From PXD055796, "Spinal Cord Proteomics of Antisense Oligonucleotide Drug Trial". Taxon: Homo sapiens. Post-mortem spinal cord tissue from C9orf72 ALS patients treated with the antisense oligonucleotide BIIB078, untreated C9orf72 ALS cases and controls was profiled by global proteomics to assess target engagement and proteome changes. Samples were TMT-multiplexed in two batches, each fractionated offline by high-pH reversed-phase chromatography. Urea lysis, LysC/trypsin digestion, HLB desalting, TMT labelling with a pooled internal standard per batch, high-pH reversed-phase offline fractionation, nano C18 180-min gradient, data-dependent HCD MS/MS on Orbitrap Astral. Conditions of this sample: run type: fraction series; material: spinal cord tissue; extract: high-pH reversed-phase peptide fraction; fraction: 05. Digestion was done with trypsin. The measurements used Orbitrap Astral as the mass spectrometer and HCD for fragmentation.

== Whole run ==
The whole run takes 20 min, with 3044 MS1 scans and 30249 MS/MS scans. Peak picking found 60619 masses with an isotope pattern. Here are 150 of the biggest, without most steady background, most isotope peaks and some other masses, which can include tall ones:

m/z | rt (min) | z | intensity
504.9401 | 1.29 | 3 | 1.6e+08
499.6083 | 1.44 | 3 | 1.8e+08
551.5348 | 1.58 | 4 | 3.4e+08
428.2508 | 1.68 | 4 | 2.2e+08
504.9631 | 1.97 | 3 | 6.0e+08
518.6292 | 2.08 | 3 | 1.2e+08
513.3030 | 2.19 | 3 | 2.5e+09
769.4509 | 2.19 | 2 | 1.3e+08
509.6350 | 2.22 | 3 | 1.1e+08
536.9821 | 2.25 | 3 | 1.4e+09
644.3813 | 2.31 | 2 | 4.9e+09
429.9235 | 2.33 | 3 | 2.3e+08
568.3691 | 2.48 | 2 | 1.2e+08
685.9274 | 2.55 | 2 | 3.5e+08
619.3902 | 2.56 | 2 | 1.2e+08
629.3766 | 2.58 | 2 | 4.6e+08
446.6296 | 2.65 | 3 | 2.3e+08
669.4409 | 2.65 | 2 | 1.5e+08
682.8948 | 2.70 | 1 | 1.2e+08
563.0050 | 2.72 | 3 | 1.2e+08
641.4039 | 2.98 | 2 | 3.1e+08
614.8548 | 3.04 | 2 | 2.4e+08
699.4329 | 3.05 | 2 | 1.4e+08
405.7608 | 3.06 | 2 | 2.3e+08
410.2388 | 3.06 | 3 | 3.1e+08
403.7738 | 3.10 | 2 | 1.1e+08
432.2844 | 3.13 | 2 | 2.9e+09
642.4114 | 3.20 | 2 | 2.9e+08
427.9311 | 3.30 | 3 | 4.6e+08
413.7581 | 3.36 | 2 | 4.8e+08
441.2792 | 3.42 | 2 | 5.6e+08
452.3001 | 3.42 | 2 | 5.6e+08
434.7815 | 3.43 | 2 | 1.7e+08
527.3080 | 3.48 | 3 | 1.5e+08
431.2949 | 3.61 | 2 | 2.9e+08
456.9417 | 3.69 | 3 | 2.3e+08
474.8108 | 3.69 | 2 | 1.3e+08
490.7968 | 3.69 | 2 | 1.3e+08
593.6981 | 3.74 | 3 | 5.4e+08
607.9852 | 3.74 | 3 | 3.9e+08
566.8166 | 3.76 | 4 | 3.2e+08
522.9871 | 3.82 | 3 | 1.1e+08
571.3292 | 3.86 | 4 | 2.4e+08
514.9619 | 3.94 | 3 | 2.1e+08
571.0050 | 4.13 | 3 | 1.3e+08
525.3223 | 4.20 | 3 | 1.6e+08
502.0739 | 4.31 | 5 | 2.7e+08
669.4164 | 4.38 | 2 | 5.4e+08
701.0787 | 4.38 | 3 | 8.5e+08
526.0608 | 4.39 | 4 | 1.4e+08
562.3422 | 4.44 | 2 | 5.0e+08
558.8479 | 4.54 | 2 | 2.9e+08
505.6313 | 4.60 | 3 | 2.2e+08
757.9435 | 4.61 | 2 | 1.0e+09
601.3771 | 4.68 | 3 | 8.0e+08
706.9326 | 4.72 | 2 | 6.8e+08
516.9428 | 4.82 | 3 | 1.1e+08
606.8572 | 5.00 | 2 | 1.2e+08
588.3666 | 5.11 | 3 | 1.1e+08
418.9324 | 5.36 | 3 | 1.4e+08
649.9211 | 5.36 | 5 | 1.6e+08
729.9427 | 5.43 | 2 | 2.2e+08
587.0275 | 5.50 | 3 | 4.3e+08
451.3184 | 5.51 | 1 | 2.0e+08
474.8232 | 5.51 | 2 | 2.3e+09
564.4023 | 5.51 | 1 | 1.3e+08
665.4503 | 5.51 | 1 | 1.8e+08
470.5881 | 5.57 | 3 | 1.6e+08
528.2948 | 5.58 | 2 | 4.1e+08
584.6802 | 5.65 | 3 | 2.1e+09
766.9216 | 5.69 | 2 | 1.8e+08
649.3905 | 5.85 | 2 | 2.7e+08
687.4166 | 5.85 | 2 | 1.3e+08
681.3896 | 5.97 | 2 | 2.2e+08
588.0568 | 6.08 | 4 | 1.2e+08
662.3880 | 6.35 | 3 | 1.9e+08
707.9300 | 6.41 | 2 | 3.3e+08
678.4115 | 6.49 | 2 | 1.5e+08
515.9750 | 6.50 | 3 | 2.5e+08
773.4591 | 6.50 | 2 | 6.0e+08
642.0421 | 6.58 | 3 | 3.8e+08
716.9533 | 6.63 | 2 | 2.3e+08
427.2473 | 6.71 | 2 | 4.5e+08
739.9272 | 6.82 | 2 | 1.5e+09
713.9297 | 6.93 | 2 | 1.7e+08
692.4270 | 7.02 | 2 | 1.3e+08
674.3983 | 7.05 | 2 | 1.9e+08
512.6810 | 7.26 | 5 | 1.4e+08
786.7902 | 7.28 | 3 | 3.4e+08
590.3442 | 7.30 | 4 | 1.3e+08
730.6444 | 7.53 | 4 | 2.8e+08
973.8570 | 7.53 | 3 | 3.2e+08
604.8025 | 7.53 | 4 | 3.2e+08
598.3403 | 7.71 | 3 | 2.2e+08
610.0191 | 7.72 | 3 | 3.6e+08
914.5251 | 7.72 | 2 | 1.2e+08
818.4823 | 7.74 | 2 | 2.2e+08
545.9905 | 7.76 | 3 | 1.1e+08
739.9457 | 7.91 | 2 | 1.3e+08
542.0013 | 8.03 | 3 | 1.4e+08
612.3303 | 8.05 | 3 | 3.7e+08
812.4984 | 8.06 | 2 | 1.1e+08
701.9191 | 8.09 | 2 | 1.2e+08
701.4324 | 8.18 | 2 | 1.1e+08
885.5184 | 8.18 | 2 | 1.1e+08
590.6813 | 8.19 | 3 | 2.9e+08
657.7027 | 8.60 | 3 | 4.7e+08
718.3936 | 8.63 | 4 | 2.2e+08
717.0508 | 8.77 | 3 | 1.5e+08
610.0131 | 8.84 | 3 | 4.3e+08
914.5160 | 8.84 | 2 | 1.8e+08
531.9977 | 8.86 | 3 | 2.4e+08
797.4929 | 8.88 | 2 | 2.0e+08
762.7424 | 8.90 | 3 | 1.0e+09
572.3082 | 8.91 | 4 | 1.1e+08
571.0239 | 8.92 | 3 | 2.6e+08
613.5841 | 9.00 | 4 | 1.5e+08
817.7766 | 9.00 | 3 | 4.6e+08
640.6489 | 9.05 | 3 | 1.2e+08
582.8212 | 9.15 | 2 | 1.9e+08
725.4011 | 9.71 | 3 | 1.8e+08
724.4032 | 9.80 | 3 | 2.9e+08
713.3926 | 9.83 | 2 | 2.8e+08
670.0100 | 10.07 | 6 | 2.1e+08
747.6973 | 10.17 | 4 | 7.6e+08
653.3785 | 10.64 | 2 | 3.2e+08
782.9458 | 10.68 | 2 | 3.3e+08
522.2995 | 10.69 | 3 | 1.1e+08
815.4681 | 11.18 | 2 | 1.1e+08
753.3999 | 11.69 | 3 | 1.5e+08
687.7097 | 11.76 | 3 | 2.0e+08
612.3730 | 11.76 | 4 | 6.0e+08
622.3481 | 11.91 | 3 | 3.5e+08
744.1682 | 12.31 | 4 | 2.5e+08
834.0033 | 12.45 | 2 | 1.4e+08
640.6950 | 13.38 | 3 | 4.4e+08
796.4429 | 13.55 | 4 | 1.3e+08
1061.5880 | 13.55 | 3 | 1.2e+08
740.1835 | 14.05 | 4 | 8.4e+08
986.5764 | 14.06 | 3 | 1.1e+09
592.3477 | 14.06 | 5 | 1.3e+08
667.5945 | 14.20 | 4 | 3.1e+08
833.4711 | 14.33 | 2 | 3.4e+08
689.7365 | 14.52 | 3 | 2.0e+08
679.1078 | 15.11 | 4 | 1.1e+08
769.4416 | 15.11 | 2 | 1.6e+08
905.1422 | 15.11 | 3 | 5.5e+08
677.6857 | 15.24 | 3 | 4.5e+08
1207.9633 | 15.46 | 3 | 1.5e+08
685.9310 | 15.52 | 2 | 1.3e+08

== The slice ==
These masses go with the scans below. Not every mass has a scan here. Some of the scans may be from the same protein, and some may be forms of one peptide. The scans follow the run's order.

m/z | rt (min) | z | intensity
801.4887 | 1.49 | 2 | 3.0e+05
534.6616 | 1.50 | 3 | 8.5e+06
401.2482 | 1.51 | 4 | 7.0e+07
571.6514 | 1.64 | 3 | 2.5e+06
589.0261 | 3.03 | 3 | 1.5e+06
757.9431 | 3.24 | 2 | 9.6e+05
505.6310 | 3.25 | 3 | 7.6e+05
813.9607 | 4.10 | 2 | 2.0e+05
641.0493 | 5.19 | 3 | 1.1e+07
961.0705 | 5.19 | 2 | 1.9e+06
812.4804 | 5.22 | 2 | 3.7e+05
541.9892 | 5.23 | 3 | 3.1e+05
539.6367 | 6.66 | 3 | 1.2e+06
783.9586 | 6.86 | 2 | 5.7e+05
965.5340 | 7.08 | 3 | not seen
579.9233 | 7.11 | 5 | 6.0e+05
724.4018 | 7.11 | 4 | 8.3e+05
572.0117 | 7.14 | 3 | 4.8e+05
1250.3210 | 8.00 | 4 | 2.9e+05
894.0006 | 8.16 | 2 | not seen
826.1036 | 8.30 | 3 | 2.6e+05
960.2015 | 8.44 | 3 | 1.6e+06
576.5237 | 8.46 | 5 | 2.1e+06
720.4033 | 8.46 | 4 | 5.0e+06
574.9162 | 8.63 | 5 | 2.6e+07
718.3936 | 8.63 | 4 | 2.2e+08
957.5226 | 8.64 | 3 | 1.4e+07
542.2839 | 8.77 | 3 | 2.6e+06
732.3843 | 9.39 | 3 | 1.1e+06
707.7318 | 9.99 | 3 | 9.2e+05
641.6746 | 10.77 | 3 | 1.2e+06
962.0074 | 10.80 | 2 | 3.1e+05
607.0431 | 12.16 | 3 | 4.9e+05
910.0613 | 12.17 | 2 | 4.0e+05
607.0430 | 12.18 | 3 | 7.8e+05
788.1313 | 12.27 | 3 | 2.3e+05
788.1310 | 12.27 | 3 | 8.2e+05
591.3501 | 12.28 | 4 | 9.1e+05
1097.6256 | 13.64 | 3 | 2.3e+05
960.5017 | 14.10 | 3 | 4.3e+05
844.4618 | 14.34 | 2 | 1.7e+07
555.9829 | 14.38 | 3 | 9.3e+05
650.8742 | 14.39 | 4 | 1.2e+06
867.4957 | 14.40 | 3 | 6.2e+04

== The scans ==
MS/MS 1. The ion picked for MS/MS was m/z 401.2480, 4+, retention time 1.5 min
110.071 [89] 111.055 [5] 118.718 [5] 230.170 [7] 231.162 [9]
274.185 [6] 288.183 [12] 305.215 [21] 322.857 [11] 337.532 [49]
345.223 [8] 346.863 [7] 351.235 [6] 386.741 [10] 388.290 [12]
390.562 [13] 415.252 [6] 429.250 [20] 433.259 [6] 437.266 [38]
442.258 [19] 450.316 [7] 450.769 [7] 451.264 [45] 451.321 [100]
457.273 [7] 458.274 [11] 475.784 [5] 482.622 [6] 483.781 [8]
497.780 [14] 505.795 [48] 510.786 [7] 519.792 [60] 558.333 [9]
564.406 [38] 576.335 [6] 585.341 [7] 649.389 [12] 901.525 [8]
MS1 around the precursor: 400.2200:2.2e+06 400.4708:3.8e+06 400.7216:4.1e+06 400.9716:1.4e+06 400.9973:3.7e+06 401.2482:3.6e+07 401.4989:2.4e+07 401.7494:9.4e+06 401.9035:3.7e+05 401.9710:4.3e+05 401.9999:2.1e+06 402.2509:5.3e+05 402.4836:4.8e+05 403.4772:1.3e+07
Proposed peptide: [TMTpro]-RNPQTHLK[TMTpro] (99%)
Source protein: Catalase (CAT, P04040)
Matched peaks: 110.071 [Imm-H], 231.162 [b1++], 288.183 [b2++], 305.215 [cleaved tag], 346.863 [b6+++], 351.235 [y3++], 442.258 [b5-H2O++], 451.264 [b5++], 451.321 [y1], 457.273 [y5-NH3++], 510.786 [b6-H2O++], 519.792 [b6++], 558.333 [b2-NH3], 564.406 [y2], 576.335 [b7++], 901.525 [b5]

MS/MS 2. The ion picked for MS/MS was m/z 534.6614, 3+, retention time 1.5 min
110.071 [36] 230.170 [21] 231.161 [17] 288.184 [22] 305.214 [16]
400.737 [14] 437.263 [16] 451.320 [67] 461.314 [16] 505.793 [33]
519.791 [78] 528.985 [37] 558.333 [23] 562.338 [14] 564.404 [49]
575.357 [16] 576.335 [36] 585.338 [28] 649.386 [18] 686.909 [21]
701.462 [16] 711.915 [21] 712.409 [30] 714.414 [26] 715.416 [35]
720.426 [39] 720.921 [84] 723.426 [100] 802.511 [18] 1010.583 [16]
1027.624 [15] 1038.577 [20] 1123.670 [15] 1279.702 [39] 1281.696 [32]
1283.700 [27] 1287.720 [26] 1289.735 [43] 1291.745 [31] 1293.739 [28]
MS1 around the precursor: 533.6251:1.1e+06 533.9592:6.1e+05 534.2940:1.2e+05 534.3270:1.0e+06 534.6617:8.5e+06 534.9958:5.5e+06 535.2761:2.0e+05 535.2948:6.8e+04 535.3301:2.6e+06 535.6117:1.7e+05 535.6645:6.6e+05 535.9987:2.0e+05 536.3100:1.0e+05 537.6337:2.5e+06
Same neutral mass as scan 1, at another charge and at about the same time. Recurring here: scan 1's b1++, b2++, b6++, b7++, y1 and y2.
Proposed peptide: [TMTpro]-RNPQTHLK[TMTpro] (99%)
Source protein: Catalase (CAT, P04040)
Matched peaks: 110.071 [Imm-H], 231.161 [b1++], 288.184 [b2++], 305.214 [cleaved tag], 400.737 [b4++], 451.320 [y1], 461.314 [b1], 519.791 [b6++], 528.985 [precursor-NH3+++], 558.333 [b2-NH3], 564.404 [y2], 575.357 [b2], 576.335 [b7++], 701.462 [y3], 802.511 [y4], 1010.583 [y6-NH3], 1027.624 [y6], 1038.577 [b6]

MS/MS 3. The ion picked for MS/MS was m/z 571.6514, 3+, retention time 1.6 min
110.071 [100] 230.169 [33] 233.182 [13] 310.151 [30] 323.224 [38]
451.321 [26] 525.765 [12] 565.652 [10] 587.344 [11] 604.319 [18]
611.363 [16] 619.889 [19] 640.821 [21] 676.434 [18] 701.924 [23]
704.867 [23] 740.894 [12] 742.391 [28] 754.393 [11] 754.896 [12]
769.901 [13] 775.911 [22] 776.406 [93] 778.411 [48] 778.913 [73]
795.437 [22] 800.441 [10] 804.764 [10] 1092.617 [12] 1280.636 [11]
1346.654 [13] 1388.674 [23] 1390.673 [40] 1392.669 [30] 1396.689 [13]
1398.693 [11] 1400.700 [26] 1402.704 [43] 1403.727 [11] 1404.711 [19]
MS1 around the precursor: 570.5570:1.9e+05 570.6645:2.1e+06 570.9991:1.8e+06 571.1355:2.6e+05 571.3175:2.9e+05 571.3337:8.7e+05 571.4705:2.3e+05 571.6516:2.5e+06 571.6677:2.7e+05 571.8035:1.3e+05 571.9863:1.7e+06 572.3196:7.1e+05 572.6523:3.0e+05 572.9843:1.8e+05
Proposed peptide: [TMTpro]-C[Carbamidomethyl]RPVTPSC[Carbamidomethyl]K[TMTpro] (90%)
Source protein: Tyrosine-protein kinase JAK1 (JAK1, P23458)
Matched peaks: 451.321 [y1], 565.652 [precursor-H2O+++], 604.319 [b2-NH3], 778.411 [y4-NH3], 795.437 [y4], 800.441 [b4-NH3], 1092.617 [y7]

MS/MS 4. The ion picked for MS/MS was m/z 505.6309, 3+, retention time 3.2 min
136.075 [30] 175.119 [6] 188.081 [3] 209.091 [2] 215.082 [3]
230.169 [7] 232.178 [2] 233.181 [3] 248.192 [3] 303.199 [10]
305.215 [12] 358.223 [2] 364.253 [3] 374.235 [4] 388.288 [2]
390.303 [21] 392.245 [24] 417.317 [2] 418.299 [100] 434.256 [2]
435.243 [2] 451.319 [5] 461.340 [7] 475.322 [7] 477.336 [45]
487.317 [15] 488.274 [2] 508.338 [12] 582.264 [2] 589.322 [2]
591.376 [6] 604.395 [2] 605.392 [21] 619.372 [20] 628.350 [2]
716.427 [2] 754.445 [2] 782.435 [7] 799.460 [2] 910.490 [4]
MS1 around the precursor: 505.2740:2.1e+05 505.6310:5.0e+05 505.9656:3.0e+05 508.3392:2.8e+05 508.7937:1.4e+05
Proposed peptide: [TMTpro]-SNLYQPGK[TMTpro] (99%)
Source protein: Contactin-associated protein-like 4 (CNTNAP4, Q9C0A0)
Matched peaks: 136.075 [Imm-Y], 303.199 [y3++], 305.215 [cleaved tag], 364.253 [a1], 392.245 [b1], 451.319 [y1], 488.274 [b2-H2O], 508.338 [y2], 591.376 [a3], 605.392 [y3], 619.372 [b3], 716.427 [y4-NH3], 782.435 [b4], 910.490 [b5]

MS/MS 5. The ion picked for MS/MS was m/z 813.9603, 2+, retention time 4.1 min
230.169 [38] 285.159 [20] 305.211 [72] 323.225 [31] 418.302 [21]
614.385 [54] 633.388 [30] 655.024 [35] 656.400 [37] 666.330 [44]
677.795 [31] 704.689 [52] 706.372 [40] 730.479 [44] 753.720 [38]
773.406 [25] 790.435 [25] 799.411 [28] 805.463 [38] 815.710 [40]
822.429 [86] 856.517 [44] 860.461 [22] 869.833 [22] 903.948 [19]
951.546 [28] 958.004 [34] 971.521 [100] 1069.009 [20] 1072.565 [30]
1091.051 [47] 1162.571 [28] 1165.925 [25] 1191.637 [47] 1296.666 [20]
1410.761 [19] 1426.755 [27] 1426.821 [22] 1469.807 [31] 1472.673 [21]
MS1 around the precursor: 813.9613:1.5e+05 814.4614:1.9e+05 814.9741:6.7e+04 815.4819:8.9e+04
Proposed peptide: [TMTpro]-IHTPMEYK[TMTpro] (95%)
Source protein: Isocitrate dehydrogenase [NAD] subunit beta, mitochondrial (IDH3B, O43837)
Matched peaks: 418.302 [b1], 614.385 [y2], 656.400 [b3], 805.463 [precursor-NH3++], 971.521 [y5], 1072.565 [y6], 1191.637 [y7-H2O]

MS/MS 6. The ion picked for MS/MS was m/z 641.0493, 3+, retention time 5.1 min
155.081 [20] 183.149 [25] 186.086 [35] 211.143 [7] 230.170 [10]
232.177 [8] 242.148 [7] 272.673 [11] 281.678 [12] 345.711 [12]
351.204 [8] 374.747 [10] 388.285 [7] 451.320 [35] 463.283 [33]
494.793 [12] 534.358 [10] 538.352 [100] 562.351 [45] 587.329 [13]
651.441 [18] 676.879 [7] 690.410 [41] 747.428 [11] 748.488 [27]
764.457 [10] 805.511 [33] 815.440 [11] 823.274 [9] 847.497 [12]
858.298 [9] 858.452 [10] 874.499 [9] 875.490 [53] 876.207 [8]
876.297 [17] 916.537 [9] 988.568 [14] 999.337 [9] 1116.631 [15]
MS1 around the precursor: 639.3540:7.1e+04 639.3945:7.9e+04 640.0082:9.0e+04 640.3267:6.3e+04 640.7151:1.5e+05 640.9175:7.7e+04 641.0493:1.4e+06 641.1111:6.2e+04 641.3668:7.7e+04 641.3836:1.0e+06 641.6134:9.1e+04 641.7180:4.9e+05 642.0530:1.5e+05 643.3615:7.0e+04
Proposed peptide: [TMTpro]-GTVQGQLQGPISK[TMTpro] (99%)
Source protein: Acylphosphatase-1 (ACYP1, P07311)
Matched peaks: 155.081 [int(GP)], 183.149 [int(PI-CO)], 186.086 [int(QG)], 211.143 [int(PI)], 242.148 [int(QL)], 374.747 [y4++], 451.320 [y1], 463.283 [b2], 534.358 [a3], 538.352 [y2], 562.351 [b3], 651.441 [y3], 690.410 [b4], 747.428 [b5], 748.488 [y4], 805.511 [y5], 847.497 [a6], 875.490 [b6], 916.537 [y6-NH3], 988.568 [b7], 1116.631 [b8]

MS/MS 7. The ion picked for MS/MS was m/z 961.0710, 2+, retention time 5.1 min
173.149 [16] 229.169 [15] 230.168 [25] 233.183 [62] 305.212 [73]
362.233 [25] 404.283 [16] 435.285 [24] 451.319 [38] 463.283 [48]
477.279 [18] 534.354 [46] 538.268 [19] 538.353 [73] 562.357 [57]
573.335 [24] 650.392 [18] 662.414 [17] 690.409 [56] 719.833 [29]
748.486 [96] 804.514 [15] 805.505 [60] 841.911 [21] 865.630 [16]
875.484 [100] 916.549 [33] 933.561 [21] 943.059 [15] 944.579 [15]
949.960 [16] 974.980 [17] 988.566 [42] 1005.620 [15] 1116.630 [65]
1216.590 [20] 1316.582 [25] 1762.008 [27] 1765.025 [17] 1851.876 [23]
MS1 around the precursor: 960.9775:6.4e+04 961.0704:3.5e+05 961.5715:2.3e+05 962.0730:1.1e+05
The same neutral mass as scan 6, at another charge and at about the same time. The peaks in common include scan 6's b4, b6, b7, b8, y1, y2, y4 and y5.
Proposed peptide: [TMTpro]-GTVQGQLQGPISK[TMTpro] (99%)
Source protein: Acylphosphatase-1 (ACYP1, P07311)
Matched peaks: 305.212 [cleaved tag], 362.233 [b1], 435.285 [a2], 451.319 [y1], 463.283 [b2], 534.354 [a3], 538.353 [y2], 562.357 [b3], 662.414 [a4], 690.409 [b4], 748.486 [y4], 805.505 [y5], 875.484 [b6], 916.549 [y6-NH3], 933.561 [y6], 988.566 [b7], 1116.630 [b8]

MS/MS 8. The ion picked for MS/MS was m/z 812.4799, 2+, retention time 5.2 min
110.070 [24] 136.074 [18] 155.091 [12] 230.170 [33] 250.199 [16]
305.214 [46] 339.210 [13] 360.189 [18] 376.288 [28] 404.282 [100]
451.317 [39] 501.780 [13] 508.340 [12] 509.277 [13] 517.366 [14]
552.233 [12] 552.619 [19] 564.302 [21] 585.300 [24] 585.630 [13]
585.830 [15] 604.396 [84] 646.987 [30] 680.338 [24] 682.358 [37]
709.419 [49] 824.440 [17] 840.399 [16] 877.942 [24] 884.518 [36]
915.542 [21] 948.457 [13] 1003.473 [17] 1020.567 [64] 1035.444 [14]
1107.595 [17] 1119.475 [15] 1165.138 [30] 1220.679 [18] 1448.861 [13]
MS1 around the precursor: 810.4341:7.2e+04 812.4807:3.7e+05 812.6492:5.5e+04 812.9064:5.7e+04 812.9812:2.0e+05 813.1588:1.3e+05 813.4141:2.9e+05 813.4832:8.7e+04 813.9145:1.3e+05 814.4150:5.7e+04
Proposed peptide: [TMTpro]-VLSPVDSGNK[TMTpro] (99%)
Source protein: Spectrin beta chain, erythrocytic (SPTB, P11277)
Matched peaks: 305.214 [cleaved tag], 376.288 [a1], 404.282 [b1], 451.317 [y1], 501.780 [y7-H2O++], 517.366 [b2], 604.396 [b3], 709.419 [y4], 824.440 [y5], 915.542 [b6], 1020.567 [y7], 1107.595 [y8], 1220.679 [y9]

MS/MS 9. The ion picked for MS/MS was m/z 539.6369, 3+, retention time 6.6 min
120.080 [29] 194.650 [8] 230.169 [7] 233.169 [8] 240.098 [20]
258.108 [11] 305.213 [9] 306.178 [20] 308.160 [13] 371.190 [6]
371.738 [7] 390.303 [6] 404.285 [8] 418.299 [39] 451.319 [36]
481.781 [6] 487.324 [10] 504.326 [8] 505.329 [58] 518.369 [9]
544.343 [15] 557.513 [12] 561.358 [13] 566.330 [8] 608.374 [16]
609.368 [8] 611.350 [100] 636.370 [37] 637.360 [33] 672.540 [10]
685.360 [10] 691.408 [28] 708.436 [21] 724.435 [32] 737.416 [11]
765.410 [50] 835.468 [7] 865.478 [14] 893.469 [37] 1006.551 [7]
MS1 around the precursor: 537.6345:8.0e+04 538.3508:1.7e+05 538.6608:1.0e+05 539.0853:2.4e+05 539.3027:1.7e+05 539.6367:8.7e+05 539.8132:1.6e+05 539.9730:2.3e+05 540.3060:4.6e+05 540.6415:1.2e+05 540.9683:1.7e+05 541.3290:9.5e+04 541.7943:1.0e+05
Proposed peptide: [TMTpro]-LSMEQIC[Carbamidomethyl]K[TMTpro] (99%)
Source protein: Serine/threonine-protein kinase SIK3 (SIK3, Q9Y2K2)
Matched peaks: 240.098 [int(EQ-H2O)], 258.108 [int(EQ)], 305.213 [cleaved tag], 306.178 [y2++], 371.190 [int(EQI)], 390.303 [a1], 418.299 [b1], 451.319 [y1], 487.324 [b2-H2O], 505.329 [b2], 608.374 [a3], 611.350 [y2], 636.370 [b3], 724.435 [y3], 737.416 [a4], 765.410 [b4], 835.468 [y4-NH3], 865.478 [a5], 893.469 [b5], 1006.551 [b6]

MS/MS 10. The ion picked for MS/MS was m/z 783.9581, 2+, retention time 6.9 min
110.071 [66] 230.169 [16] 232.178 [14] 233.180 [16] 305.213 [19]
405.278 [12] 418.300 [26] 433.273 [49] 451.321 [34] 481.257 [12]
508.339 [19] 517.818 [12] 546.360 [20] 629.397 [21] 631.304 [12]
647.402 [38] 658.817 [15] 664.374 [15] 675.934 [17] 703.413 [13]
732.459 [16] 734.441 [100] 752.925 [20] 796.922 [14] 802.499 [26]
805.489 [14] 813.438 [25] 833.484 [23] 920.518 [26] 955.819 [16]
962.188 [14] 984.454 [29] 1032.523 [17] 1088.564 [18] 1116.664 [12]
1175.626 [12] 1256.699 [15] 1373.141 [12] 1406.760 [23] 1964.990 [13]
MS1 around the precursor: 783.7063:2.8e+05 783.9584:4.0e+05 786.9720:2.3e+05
Proposed peptide: [TMTpro]-QLTWPEGK[TMTpro] (99%)
Source protein: Dol-P-Man:Man(7)GlcNAc(2)-PP-Dol alpha-1,6-mannosyltransferase (ALG12, Q9BV10)
Matched peaks: 305.213 [cleaved tag], 405.278 [a1], 433.273 [b1], 451.321 [y1], 508.339 [y2], 546.360 [b2], 629.397 [b3-H2O], 647.402 [b3], 734.441 [y4], 805.489 [a4], 833.484 [b4], 920.518 [y5]

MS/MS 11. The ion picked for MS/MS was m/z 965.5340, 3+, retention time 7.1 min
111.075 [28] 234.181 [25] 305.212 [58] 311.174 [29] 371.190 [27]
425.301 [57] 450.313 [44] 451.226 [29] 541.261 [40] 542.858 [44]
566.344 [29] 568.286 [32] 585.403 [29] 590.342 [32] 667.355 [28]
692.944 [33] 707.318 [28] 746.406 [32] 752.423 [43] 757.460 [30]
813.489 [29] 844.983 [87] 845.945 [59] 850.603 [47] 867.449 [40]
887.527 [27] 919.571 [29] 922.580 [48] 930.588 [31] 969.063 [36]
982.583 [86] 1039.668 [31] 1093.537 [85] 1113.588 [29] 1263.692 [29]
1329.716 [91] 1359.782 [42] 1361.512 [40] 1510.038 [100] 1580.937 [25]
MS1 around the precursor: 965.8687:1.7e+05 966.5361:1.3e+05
Proposed peptide: [TMTpro]-IK[TMTpro]PHLM[Oxidation]SQELPEDWDK[TMTpro] (90%)
Source protein: Protein disulfide-isomerase (P4HB, P07237)
Matched peaks: 305.212 [cleaved tag], 371.190 [int(QEL)], 542.858 [b4++], 566.344 [y2], 752.423 [y3], 844.983 [b9++], 850.603 [b2], 867.449 [y4], 1093.537 [y6]

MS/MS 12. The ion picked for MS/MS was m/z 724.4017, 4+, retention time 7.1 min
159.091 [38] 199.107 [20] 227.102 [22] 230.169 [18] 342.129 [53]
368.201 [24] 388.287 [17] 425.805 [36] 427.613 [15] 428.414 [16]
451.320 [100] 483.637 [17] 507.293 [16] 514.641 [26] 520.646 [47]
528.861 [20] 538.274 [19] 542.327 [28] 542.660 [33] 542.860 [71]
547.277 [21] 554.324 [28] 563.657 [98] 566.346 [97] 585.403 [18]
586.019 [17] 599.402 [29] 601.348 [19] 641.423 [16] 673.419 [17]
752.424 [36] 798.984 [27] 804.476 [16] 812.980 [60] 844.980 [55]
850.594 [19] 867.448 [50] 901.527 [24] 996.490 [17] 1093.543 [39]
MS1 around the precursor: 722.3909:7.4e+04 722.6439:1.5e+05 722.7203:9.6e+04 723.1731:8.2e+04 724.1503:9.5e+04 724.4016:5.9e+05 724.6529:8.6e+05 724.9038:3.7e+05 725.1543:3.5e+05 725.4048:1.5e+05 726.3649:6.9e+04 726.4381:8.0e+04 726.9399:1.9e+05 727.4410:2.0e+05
Same neutral mass as scan 11, in a different charge state and at about the same time. The peaks in common include that scan's b2, b4++, b9++, y2, y3, y4 and y6.
Proposed peptide: [TMTpro]-IK[TMTpro]PHLM[Oxidation]SQELPEDWDK[TMTpro] (99%)
Source protein: Protein disulfide-isomerase (P4HB, P07237)
Matched peaks: 159.091 [Imm-W], 199.107 [int(PE-CO)], 227.102 [int(PE)], 342.129 [int(PED)], 368.201 [y3-NH3++], 425.805 [b2++], 451.320 [y1], 520.646 [b8+++], 538.274 [y6-H2O++], 542.860 [b4++], 547.277 [y6++], 563.657 [b9+++], 566.346 [y2], 599.402 [b5++], 601.348 [b10+++], 752.424 [y3], 844.980 [b9++], 850.594 [b2], 867.448 [y4], 901.527 [b10++], 996.490 [y5], 1093.543 [y6]

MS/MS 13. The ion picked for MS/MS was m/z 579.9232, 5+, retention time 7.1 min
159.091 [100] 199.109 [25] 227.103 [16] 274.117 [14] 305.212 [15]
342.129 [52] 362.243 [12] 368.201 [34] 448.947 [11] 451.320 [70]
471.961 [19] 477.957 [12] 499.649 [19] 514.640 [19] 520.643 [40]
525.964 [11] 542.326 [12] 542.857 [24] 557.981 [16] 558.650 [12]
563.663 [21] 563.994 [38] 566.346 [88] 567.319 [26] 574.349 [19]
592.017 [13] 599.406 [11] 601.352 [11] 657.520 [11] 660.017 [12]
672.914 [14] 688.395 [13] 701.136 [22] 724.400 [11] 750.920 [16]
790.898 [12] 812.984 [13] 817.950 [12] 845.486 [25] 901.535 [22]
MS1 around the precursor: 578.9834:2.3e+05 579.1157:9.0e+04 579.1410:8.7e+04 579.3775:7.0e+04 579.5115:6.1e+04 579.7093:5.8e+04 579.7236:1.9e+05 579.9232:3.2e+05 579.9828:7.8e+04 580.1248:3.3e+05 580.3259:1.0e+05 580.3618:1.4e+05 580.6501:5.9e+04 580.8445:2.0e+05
Proposed peptide: [TMTpro]-IK[TMTpro]PHLM[Oxidation]SQELPEDWDK[TMTpro] at M+1 (98%)
Source protein: Protein disulfide-isomerase (P4HB, P07237)
Matched peaks: 159.091 [Imm-W], 199.109 [int(PE-CO)], 227.103 [int(PE)], 305.212 [cleaved tag], 342.129 [int(PED)], 362.243 [b4+++], 368.201 [y3-NH3++], 448.947 [b6+++], 451.320 [y1], 477.957 [b7+++], 520.643 [b8+++], 542.857 [b4++], 563.663 [b9+++], 563.994 [b9+++ M+1], 566.346 [y2], 599.406 [b5++], 601.352 [b10+++], 672.914 [b6++], 724.400 [precursor++++], 901.535 [b10++]

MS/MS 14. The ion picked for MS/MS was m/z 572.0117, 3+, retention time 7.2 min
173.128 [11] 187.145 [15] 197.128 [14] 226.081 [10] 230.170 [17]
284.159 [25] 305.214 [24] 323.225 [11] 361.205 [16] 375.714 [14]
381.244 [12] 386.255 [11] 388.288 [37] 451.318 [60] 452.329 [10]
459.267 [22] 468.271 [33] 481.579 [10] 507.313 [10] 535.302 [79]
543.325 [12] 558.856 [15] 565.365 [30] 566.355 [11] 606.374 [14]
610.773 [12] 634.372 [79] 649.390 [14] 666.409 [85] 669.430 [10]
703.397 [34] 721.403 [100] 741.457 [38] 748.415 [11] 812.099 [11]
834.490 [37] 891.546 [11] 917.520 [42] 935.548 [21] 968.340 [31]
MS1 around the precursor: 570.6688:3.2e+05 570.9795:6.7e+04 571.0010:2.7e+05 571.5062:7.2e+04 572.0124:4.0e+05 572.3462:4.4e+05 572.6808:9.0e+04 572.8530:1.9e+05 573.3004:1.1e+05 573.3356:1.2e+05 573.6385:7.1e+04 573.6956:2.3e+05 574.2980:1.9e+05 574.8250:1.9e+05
Proposed peptide: [TMTpro]-TEVSLTLTNK[TMTpro] (99%)
Source protein: Ras GTPase-activating-like protein IQGAP1 (IQGAP1, P46940)
Matched peaks: 305.214 [cleaved tag], 381.244 [y4-H2O++], 451.318 [y1], 507.313 [a2], 535.302 [b2], 565.365 [y2], 606.374 [a3], 634.372 [b3], 649.390 [y3-NH3], 666.409 [y3], 703.397 [b4-H2O], 721.403 [b4], 834.490 [b5], 917.520 [b6-H2O], 935.548 [b6]

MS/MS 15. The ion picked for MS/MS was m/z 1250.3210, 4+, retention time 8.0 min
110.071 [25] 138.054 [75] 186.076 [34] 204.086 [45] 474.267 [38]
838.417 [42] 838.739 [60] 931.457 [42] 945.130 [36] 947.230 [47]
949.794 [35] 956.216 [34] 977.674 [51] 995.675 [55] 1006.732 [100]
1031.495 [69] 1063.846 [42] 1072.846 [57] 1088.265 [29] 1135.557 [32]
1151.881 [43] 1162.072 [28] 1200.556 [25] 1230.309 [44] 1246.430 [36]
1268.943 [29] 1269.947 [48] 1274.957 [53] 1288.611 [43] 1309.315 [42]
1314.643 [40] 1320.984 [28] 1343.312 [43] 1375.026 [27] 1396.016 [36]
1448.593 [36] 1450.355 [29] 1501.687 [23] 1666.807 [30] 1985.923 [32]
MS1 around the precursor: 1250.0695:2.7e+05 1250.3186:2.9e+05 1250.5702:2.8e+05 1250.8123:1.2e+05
Proposed peptide: [TMTpro]-C[Carbamidomethyl]LC[Carbamidomethyl]K[TMTpro]PNFQGTHC[Carbamidomethyl]ELC[Carbamidomethyl]APGFYGPGC[Carbamidomethyl]QPC[Carbamidomethyl]QC[Carbamidomethyl]SSPGVADDR at M+2 (50%); [TMTpro]-SLLPDASITMC[Carbamidomethyl]PSC[Carbamidomethyl]FQM[Oxidation]FHSEDYELLVLQHGC[Carbamidomethyl]C[Carbamidomethyl]PYC[Carbamidomethyl]RR (15%); [TMTpro]-C[Carbamidomethyl]LC[Carbamidomethyl]K[TMTpro]PN[Deamidated]FQGTHC[Carbamidomethyl]ELC[Carbamidomethyl]APGFYGPGC[Carbamidomethyl]QPC[Carbamidomethyl]QC[Carbamidomethyl]SSPGVADDR at M+1 (5%)
Source protein: Laminin subunit alpha-5 (LAMA5, O15230), if the peptide is right
Matched peaks, assuming the first: 110.071 [Imm-H], 838.739 [b15+++], 1448.593 [y13]

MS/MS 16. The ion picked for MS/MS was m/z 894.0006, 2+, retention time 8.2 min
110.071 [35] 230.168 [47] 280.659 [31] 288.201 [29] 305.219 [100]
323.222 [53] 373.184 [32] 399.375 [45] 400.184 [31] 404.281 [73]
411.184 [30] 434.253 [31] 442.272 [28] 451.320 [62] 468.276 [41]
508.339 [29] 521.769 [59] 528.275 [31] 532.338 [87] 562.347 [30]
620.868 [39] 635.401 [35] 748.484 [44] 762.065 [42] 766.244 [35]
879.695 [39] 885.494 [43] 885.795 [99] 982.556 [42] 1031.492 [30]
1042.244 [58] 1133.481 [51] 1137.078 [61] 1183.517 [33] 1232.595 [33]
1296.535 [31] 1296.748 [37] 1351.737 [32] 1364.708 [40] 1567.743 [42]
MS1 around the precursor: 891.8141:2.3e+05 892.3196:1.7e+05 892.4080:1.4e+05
Proposed peptide: [TMTpro]-VQWSPDVYGK[TMTpro] (99%)
Source protein: Nuclear receptor coactivator 7 (NCOA7, Q8NI08)
Matched peaks: 404.281 [b1], 451.320 [y1], 508.339 [y2], 532.338 [b2], 885.494 [y5], 982.556 [y6]

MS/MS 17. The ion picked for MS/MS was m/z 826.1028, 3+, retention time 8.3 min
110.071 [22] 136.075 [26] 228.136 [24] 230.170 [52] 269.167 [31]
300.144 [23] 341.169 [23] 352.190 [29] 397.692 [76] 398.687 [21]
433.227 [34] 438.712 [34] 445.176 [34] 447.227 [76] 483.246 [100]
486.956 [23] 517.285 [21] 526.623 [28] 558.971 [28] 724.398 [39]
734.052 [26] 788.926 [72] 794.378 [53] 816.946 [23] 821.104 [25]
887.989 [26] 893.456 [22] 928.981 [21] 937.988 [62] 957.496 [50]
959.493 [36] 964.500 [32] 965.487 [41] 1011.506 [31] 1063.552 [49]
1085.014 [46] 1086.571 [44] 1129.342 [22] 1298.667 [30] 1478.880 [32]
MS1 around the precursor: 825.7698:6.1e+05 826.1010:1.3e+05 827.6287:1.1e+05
Proposed peptide: unknown

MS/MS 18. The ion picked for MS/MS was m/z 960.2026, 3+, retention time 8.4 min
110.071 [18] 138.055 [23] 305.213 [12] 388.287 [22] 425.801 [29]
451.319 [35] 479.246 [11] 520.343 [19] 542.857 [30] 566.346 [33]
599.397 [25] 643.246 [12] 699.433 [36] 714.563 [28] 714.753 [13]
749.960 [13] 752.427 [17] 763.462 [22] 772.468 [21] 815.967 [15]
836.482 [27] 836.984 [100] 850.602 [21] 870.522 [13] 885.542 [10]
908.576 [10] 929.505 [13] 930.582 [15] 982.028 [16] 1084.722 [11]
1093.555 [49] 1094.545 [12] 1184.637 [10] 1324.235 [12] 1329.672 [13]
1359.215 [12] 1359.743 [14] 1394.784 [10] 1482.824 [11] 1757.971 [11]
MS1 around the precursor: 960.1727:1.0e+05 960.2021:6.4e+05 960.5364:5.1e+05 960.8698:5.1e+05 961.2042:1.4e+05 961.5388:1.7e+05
Against scan 12, the neutral mass is about 15.99 Da lighter. Recurring here: scan 12's b2, b2++, b4++, b5++, y1, y2, y3 and y6. Moved by the same mass, divided by the ion's charge: that scan's b9++ to 836.984.
Proposed peptide: [TMTpro]-IK[TMTpro]PHLMSQELPEDWDK[TMTpro] (99%)
Source protein: Protein disulfide-isomerase (P4HB, P07237)
Matched peaks: 110.071 [Imm-H], 305.213 [cleaved tag], 425.801 [b2++], 451.319 [y1], 479.246 [int(PHLM)], 542.857 [b4++], 566.346 [y2], 599.397 [b5++], 699.433 [b7-H2O++], 752.427 [y3], 763.462 [b8-H2O++], 772.468 [b8++], 836.984 [b9++], 850.602 [b2], 1084.722 [b4], 1093.555 [y6]

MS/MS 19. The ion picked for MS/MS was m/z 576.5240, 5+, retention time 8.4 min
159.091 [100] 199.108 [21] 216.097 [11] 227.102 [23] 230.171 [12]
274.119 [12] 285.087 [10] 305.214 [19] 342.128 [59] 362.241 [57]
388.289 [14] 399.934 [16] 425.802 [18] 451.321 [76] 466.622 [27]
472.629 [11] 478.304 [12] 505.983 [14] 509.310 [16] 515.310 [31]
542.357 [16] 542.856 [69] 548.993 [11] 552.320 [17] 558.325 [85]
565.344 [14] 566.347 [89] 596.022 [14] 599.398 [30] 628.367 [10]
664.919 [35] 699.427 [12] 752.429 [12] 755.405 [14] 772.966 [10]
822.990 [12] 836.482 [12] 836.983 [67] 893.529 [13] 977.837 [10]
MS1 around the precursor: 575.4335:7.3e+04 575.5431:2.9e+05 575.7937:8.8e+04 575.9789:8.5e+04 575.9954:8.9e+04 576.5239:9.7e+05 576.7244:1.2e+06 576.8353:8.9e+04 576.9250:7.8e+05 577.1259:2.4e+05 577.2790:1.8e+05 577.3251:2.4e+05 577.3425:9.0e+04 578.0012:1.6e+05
The same neutral mass as scan 18, at another charge and at about the same time. Recurring here: that scan's b2++, b4++, b5++, b9++, y1, y2 and y3.
Proposed peptide: [TMTpro]-IK[TMTpro]PHLMSQELPEDWDK[TMTpro] (99%)
Source protein: Protein disulfide-isomerase (P4HB, P07237)
Matched peaks: 159.091 [Imm-W], 199.108 [int(PE-CO)], 216.097 [int(SQ)], 227.102 [int(PE)], 305.214 [cleaved tag], 342.128 [int(PED)], 362.241 [b4+++], 399.934 [b5+++], 425.802 [b2++], 451.321 [y1], 472.629 [b7+++], 515.310 [b8+++], 542.856 [b4++], 558.325 [b9+++], 566.347 [y2], 596.022 [b10+++], 599.398 [b5++], 628.367 [b11+++], 664.919 [b6++], 699.427 [b7-H2O++], 752.429 [y3], 836.983 [b9++], 893.529 [b10++]

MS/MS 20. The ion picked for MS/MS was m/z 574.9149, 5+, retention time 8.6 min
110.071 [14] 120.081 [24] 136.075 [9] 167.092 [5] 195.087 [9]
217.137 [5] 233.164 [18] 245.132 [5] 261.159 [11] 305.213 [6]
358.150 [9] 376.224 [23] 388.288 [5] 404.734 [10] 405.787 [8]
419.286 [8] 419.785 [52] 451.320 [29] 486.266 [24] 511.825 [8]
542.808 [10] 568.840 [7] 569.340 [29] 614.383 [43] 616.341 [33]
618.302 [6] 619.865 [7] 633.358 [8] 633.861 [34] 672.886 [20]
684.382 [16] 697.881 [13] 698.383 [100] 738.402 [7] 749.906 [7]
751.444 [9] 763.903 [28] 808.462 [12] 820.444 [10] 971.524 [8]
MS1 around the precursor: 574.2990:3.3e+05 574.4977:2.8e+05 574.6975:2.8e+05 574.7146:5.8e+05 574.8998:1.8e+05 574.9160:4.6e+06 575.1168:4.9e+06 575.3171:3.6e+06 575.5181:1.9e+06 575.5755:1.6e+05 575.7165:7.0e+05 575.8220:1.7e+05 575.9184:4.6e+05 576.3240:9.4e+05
Proposed peptide: [TMTpro]-TK[TMTpro]PSDEEMLFIYGHYK[TMTpro] (99%)
Source protein: Acyl-CoA-binding protein (DBI, P07108)
Matched peaks: 110.071 [Imm-H], 120.081 [Imm-F], 136.075 [Imm-Y], 167.092 [int(GH-CO)], 195.087 [int(GH)], 217.137 [int(ML-CO)], 233.164 [int(LF-CO)], 245.132 [int(ML)], 261.159 [int(LF)], 305.213 [cleaved tag], 358.150 [int(YGH)], 376.224 [y3++], 404.734 [y4++], 419.785 [b2++], 451.320 [y1], 486.266 [y5++], 511.825 [b4++], 542.808 [y6++], 569.340 [b5++], 614.383 [y2], 616.341 [y7++], 633.861 [b6++], 672.886 [y8++], 698.383 [b7++], 738.402 [y9++], 751.444 [y3], 763.903 [b8++], 808.462 [y4], 820.444 [b9++], 971.524 [y5]

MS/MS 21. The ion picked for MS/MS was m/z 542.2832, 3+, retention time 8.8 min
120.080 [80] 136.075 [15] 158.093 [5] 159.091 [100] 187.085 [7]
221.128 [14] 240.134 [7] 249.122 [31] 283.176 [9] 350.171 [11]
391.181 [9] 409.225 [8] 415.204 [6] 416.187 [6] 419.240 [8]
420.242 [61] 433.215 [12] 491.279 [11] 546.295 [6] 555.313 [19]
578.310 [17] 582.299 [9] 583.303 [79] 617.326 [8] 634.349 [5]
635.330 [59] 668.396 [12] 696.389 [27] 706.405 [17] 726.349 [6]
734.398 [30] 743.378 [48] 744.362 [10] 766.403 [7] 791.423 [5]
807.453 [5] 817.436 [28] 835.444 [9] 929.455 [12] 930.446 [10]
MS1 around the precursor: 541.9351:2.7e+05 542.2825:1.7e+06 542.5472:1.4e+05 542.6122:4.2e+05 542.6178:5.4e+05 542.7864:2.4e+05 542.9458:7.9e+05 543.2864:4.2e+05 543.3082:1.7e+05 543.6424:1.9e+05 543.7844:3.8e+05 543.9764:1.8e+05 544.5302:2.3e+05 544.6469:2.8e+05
Proposed peptide: [TMTpro]-DYIWNT[Dehydrated]LNSGR (85%)
Source protein: Citrate synthase, mitochondrial (CS, O75390)
Matched peaks: 136.075 [Imm-Y], 158.093 [y1-NH3], 159.091 [Imm-W], 415.204 [y4-H2O], 416.187 [y4-NH3], 420.242 [b1], 433.215 [y4], 546.295 [y5], 555.313 [a2], 583.303 [b2], 668.396 [a3], 696.389 [b3], 726.349 [y7-NH3], 743.378 [y7], 929.455 [y8]

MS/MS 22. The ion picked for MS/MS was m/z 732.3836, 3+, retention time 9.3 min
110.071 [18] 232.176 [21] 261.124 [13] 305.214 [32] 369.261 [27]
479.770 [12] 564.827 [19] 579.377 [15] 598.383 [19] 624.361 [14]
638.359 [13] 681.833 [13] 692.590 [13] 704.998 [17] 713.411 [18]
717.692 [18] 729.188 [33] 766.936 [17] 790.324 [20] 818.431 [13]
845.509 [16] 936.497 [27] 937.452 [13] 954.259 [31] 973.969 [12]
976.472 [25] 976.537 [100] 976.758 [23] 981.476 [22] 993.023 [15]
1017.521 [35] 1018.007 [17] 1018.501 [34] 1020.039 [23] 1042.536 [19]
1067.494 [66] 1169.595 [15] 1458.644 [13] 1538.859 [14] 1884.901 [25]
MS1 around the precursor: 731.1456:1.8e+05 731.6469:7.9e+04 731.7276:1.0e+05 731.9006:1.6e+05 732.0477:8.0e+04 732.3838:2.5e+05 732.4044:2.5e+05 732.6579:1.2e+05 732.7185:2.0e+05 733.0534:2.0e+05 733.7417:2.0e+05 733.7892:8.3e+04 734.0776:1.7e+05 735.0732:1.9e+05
Proposed peptide: [TMTpro]-K[TMTpro]FEDFLGSMENNR (90%)
Source protein: Spectrin beta chain, erythrocytic (SPTB, P11277)
Matched peaks: 305.214 [cleaved tag], 369.261 [b1++], 564.827 [b4++], 638.359 [b5++], 766.936 [b8++], 790.324 [y7-NH3], 1067.494 [y9], 1458.644 [y12]

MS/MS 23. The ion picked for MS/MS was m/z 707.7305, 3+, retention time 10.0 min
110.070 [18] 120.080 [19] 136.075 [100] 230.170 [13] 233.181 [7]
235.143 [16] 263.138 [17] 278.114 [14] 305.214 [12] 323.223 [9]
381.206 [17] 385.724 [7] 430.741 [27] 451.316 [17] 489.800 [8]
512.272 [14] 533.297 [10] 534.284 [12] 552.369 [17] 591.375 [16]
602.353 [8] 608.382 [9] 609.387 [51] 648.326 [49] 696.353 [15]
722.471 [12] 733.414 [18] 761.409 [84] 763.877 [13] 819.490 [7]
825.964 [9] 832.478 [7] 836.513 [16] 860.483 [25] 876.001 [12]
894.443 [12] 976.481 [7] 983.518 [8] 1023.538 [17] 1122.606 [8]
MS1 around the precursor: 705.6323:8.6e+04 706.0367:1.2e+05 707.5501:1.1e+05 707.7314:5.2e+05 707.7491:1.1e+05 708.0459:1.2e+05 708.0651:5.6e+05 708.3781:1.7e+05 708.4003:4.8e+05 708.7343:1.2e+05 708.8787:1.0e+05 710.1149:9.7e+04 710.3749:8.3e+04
Proposed peptide: [TMTpro]-NDNLVYVYNLGTK[TMTpro] (99%)
Source protein: Laminin subunit alpha-4 (LAMA4, Q16363)
Matched peaks: 136.075 [Imm-Y], 235.143 [int(VY-CO)], 263.138 [int(VY)], 278.114 [int(YN)], 305.214 [cleaved tag], 451.316 [y1], 534.284 [b2], 552.369 [y2], 591.375 [y3-H2O], 609.387 [y3], 648.326 [b3], 722.471 [y4], 733.414 [a4], 761.409 [b4], 819.490 [y5-NH3], 832.478 [a5], 836.513 [y5], 860.483 [b5], 1023.538 [b6], 1122.606 [b7]

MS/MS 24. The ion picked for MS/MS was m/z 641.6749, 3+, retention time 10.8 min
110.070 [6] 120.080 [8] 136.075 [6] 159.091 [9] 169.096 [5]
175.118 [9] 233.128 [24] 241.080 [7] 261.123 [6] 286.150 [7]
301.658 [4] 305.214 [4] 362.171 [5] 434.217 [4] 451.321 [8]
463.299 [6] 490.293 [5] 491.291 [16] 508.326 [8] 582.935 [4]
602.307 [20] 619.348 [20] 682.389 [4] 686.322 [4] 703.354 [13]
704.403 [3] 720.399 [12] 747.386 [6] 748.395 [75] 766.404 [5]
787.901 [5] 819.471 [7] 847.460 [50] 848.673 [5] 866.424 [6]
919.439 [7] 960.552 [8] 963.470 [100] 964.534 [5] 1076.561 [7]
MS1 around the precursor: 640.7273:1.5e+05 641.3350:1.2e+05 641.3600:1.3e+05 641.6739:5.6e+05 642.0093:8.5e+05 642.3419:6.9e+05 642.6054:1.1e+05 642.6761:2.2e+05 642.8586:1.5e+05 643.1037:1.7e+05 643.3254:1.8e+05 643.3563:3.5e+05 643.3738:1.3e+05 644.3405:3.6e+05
Proposed peptide: [TMTpro]-WQEVIPYTPAMQR (99%)
Source protein: Heme oxygenase 1 (HMOX1, P09601)
Matched peaks: 136.075 [Imm-Y], 159.091 [Imm-W], 169.096 [int(PA)], 175.118 [y1], 233.128 [int(PY-CO)], 261.123 [int(PY)], 286.150 [y2-NH3], 301.658 [y5++], 305.214 [cleaved tag], 362.171 [int(PYT)], 434.217 [y3], 463.299 [a1], 491.291 [b1], 602.307 [y5], 619.348 [b2], 686.322 [y6-NH3], 703.354 [y6], 720.399 [a3], 748.395 [b3], 819.471 [a4], 847.460 [b4], 866.424 [y7], 960.552 [b5], 963.470 [y8], 1076.561 [y9]

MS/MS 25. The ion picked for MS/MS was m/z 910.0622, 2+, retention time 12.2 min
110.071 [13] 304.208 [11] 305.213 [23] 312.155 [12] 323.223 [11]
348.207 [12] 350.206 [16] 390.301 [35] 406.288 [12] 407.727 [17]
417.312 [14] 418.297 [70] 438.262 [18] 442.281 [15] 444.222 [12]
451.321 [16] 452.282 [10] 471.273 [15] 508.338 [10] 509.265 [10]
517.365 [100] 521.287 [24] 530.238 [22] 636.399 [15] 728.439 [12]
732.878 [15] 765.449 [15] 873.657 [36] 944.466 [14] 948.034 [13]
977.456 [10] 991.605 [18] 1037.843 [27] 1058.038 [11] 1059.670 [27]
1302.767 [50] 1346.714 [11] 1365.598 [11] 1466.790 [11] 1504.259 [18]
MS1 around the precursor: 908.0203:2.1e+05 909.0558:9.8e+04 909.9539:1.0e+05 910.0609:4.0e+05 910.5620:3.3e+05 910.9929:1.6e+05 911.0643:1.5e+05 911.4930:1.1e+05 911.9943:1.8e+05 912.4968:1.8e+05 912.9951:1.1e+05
Proposed peptide: [TMTpro]-IVPN[Deamidated]VLLEQGK[TMTpro] (90%)
Source protein: Citrate synthase, mitochondrial (CS, O75390)
Matched peaks: 305.213 [cleaved tag], 312.155 [int(VPN[Deamidated])], 390.301 [a1], 418.297 [b1], 451.321 [y1], 508.338 [y2], 517.365 [b2], 636.399 [y3], 765.449 [y4], 991.605 [y6], 1302.767 [y9]

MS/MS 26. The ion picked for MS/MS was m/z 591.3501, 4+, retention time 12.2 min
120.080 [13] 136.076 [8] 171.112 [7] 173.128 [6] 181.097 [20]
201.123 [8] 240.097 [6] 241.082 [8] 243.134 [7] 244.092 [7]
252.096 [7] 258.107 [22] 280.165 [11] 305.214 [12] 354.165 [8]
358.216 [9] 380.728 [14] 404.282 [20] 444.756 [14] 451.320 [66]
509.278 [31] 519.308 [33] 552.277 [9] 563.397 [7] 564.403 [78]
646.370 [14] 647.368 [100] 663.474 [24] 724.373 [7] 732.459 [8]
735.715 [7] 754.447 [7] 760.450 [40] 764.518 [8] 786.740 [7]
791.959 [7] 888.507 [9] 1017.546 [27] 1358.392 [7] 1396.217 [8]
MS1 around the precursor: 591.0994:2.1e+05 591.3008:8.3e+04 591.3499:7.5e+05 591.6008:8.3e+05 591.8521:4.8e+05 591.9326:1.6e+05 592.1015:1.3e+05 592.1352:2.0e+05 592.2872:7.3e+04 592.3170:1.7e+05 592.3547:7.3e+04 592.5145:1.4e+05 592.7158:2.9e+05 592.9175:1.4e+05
Proposed peptide: [TMTpro]-VDQIQEIVTGNPTVIK[TMTpro] (99%)
Source protein: Ras GTPase-activating-like protein IQGAP1 (IQGAP1, P46940)
Matched peaks: 173.128 [int(VT-CO)], 201.123 [int(VT)], 240.097 [int(QE-H2O)], 243.134 [int(EI)], 244.092 [int(DQ)], 258.107 [int(QE)], 305.214 [cleaved tag], 404.282 [b1], 451.320 [y1], 519.308 [b2], 564.403 [y2], 647.368 [b3], 663.474 [y3], 732.459 [a4], 760.450 [b4], 764.518 [y4], 888.507 [b5], 1017.546 [b6]

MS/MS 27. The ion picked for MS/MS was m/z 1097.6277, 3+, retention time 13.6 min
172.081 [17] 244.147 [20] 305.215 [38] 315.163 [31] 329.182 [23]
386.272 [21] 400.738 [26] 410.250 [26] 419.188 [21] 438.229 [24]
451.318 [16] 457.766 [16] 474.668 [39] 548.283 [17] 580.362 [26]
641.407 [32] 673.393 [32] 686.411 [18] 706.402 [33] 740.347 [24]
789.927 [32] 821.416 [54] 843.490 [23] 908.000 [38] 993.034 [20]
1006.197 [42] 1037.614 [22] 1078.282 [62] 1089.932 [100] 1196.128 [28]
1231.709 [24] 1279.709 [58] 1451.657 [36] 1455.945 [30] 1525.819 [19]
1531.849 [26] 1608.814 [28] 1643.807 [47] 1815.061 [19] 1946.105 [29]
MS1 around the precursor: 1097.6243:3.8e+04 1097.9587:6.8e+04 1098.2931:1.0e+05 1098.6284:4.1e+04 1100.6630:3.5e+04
Proposed peptide: [TMTpro]-QATTIIADNIIFLSDQTK[TMTpro]EK[TMTpro]E (60%)
Source protein: Single-stranded DNA-binding protein, mitochondrial (SSBP1, Q04837), if the peptide is right
Matched peaks: 305.215 [cleaved tag], 580.362 [y2], 706.402 [b4], 843.490 [y9++], 908.000 [y10-H2O++], 1946.105 [y11]

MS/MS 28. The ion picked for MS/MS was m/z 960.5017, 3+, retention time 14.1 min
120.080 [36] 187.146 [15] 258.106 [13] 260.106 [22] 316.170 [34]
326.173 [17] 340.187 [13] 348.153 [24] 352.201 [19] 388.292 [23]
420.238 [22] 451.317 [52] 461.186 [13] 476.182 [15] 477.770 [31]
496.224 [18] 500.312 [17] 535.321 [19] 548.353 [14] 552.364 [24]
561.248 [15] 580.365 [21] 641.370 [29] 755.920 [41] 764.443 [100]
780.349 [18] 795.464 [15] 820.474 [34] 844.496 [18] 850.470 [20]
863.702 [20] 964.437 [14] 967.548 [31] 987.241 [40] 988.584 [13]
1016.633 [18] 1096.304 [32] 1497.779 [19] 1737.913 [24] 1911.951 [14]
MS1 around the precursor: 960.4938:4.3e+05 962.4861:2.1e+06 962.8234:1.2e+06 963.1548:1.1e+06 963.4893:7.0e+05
Proposed peptide: [TMTpro]-DSITVFVSNLPYSMQEPDTK[TMTpro] (90%)
Source protein: Spliceosome associated factor 3, U4/U6 recycling protein (SART3, Q15020)
Matched peaks: 120.080 [Imm-F], 348.153 [int(PYS)], 420.238 [b1], 451.317 [y1], 476.182 [int(SMQE)], 552.364 [y2], 764.443 [y4], 820.474 [b5], 967.548 [b6]

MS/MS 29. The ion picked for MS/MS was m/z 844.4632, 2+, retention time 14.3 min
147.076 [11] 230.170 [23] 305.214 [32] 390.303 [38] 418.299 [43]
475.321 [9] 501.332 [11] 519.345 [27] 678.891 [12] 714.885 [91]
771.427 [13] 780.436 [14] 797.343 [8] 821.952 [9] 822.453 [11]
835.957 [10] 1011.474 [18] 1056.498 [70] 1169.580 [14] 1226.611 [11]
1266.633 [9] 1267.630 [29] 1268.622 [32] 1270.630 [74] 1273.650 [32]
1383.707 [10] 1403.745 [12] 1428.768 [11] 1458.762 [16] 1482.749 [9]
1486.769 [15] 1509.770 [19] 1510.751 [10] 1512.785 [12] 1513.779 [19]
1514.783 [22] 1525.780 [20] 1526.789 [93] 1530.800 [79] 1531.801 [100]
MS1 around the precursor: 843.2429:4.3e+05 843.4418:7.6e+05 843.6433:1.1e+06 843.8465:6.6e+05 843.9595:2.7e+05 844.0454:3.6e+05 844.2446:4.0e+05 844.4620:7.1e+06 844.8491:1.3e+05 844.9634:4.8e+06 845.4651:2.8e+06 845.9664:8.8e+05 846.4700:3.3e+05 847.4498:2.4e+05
Proposed peptide: no confident match

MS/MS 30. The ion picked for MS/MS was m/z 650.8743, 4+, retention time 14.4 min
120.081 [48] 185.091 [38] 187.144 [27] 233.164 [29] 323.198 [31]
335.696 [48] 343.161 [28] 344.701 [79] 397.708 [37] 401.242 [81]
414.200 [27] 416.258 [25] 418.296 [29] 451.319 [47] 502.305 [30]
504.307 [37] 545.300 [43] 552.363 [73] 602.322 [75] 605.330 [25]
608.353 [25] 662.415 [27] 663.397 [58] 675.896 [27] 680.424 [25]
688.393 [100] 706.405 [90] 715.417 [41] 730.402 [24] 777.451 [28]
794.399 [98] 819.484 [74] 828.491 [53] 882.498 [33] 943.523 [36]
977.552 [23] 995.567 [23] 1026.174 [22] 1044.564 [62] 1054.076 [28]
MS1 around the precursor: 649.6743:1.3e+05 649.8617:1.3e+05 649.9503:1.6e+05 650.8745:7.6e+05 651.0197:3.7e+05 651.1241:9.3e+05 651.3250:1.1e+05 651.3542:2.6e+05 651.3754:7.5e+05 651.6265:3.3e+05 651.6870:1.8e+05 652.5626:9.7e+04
Proposed peptide: [TMTpro]-QATTIIADNIIFLSDQTK[TMTpro] (90%)
Source protein: Single-stranded DNA-binding protein, mitochondrial (SSBP1, Q04837)
Matched peaks: 120.081 [Imm-F], 343.161 [int(DNI)], 414.200 [int(IADN)], 451.319 [y1], 504.307 [b2], 552.363 [y2], 662.415 [y3-H2O], 663.397 [y3-NH3], 675.896 [y9-H2O++], 680.424 [y3], 688.393 [b4-H2O], 706.405 [b4], 777.451 [y4-H2O], 819.484 [b5], 882.498 [y5], 977.552 [y6-H2O], 995.567 [y6]

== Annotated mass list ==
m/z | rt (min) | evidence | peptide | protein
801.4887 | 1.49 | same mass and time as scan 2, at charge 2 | [TMTpro]-RNPQTHLK[TMTpro] | CAT
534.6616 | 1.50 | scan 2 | [TMTpro]-RNPQTHLK[TMTpro] | CAT
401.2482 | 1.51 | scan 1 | [TMTpro]-RNPQTHLK[TMTpro] | CAT
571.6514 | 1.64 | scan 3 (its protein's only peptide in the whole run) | [TMTpro]-C[Carbamidomethyl]RPVTPSC[Carbamidomethyl]K[TMTpro] | JAK1 (rests on one peptide)
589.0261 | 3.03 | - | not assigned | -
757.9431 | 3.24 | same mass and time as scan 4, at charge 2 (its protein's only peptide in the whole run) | [TMTpro]-SNLYQPGK[TMTpro] | CNTNAP4 (rests on one peptide)
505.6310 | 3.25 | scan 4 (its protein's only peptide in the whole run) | [TMTpro]-SNLYQPGK[TMTpro] | CNTNAP4 (rests on one peptide)
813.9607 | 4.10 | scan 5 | [TMTpro]-IHTPMEYK[TMTpro] | IDH3B
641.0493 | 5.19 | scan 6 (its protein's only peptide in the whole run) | [TMTpro]-GTVQGQLQGPISK[TMTpro] | ACYP1 (rests on one peptide)
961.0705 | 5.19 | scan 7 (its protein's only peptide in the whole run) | [TMTpro]-GTVQGQLQGPISK[TMTpro] | ACYP1 (rests on one peptide)
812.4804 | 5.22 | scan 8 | [TMTpro]-VLSPVDSGNK[TMTpro] | SPTB
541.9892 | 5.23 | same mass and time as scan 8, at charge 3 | [TMTpro]-VLSPVDSGNK[TMTpro] | SPTB
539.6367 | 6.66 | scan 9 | [TMTpro]-LSMEQIC[Carbamidomethyl]K[TMTpro] | SIK3
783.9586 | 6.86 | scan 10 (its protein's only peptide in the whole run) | [TMTpro]-QLTWPEGK[TMTpro] | ALG12 (rests on one peptide)
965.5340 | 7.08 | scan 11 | [TMTpro]-IK[TMTpro]PHLM[Oxidation]SQELPEDWDK[TMTpro] | P4HB
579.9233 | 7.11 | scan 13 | [TMTpro]-IK[TMTpro]PHLM[Oxidation]SQELPEDWDK[TMTpro] at M+1 | P4HB
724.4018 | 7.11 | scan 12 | [TMTpro]-IK[TMTpro]PHLM[Oxidation]SQELPEDWDK[TMTpro] | P4HB
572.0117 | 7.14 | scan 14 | [TMTpro]-TEVSLTLTNK[TMTpro] | IQGAP1
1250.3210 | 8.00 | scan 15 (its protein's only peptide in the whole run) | [TMTpro]-C[Carbamidomethyl]LC[Carbamidomethyl]K[TMTpro]PNFQGTHC[Carbamidomethyl]ELC[Carbamidomethyl]APGFYGPGC[Carbamidomethyl]QPC[Carbamidomethyl]QC[Carbamidomethyl]SSPGVADDR at M+2 (uncertain) | LAMA5, if the peptide is right (rests on one peptide)
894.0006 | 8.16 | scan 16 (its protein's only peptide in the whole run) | [TMTpro]-VQWSPDVYGK[TMTpro] | NCOA7 (rests on one peptide)
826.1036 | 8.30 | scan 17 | not assigned | -
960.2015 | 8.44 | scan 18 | [TMTpro]-IK[TMTpro]PHLMSQELPEDWDK[TMTpro] | P4HB
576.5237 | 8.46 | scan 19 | [TMTpro]-IK[TMTpro]PHLMSQELPEDWDK[TMTpro] | P4HB
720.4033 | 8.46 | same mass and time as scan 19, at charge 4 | [TMTpro]-IK[TMTpro]PHLMSQELPEDWDK[TMTpro] | P4HB
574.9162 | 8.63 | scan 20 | [TMTpro]-TK[TMTpro]PSDEEMLFIYGHYK[TMTpro] | DBI
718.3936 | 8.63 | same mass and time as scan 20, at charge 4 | [TMTpro]-TK[TMTpro]PSDEEMLFIYGHYK[TMTpro] | DBI
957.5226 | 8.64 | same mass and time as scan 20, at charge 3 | [TMTpro]-TK[TMTpro]PSDEEMLFIYGHYK[TMTpro] | DBI
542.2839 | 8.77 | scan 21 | [TMTpro]-DYIWNT[Dehydrated]LNSGR | CS
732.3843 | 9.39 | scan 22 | [TMTpro]-K[TMTpro]FEDFLGSMENNR | SPTB
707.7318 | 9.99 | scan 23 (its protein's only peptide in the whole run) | [TMTpro]-NDNLVYVYNLGTK[TMTpro] | LAMA4 (rests on one peptide)
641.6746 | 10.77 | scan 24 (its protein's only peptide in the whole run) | [TMTpro]-WQEVIPYTPAMQR | HMOX1 (rests on one peptide)
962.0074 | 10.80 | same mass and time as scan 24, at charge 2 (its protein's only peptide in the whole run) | [TMTpro]-WQEVIPYTPAMQR | HMOX1 (rests on one peptide)
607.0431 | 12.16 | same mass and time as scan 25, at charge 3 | [TMTpro]-IVPN[Deamidated]VLLEQGK[TMTpro] | CS
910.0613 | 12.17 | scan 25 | [TMTpro]-IVPN[Deamidated]VLLEQGK[TMTpro] | CS
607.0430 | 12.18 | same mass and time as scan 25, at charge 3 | [TMTpro]-IVPN[Deamidated]VLLEQGK[TMTpro] | CS
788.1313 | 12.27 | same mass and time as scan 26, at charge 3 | [TMTpro]-VDQIQEIVTGNPTVIK[TMTpro] | IQGAP1
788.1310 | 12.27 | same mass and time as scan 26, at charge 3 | [TMTpro]-VDQIQEIVTGNPTVIK[TMTpro] | IQGAP1
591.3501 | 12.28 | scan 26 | [TMTpro]-VDQIQEIVTGNPTVIK[TMTpro] | IQGAP1
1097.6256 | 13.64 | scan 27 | [TMTpro]-QATTIIADNIIFLSDQTK[TMTpro]EK[TMTpro]E (uncertain) | SSBP1, if the peptide is right
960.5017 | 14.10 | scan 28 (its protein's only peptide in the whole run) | [TMTpro]-DSITVFVSNLPYSMQEPDTK[TMTpro] | SART3 (rests on one peptide)
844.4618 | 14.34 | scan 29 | not assigned | -
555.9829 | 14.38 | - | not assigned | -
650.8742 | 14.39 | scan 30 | [TMTpro]-QATTIIADNIIFLSDQTK[TMTpro] | SSBP1
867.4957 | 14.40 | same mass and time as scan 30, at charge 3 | [TMTpro]-QATTIIADNIIFLSDQTK[TMTpro] | SSBP1

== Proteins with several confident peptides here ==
- Scans 8 and 22: 2 peptides of Spectrin beta chain, erythrocytic (SPTB, P11277). These scans cover residues 1209-1221 and 1224-1233 of its 2137 residues.
- Scans 14 and 26: 2 peptides of Ras GTPase-activating-like protein IQGAP1 (IQGAP1, P46940). These scans cover residues 1038-1053 and 1359-1368 of its 1657 residues.
- Scans 21 and 25: 2 peptides of Citrate synthase, mitochondrial (CS, O75390). These scans cover residues 330-340 and 383-393 of its 466 residues.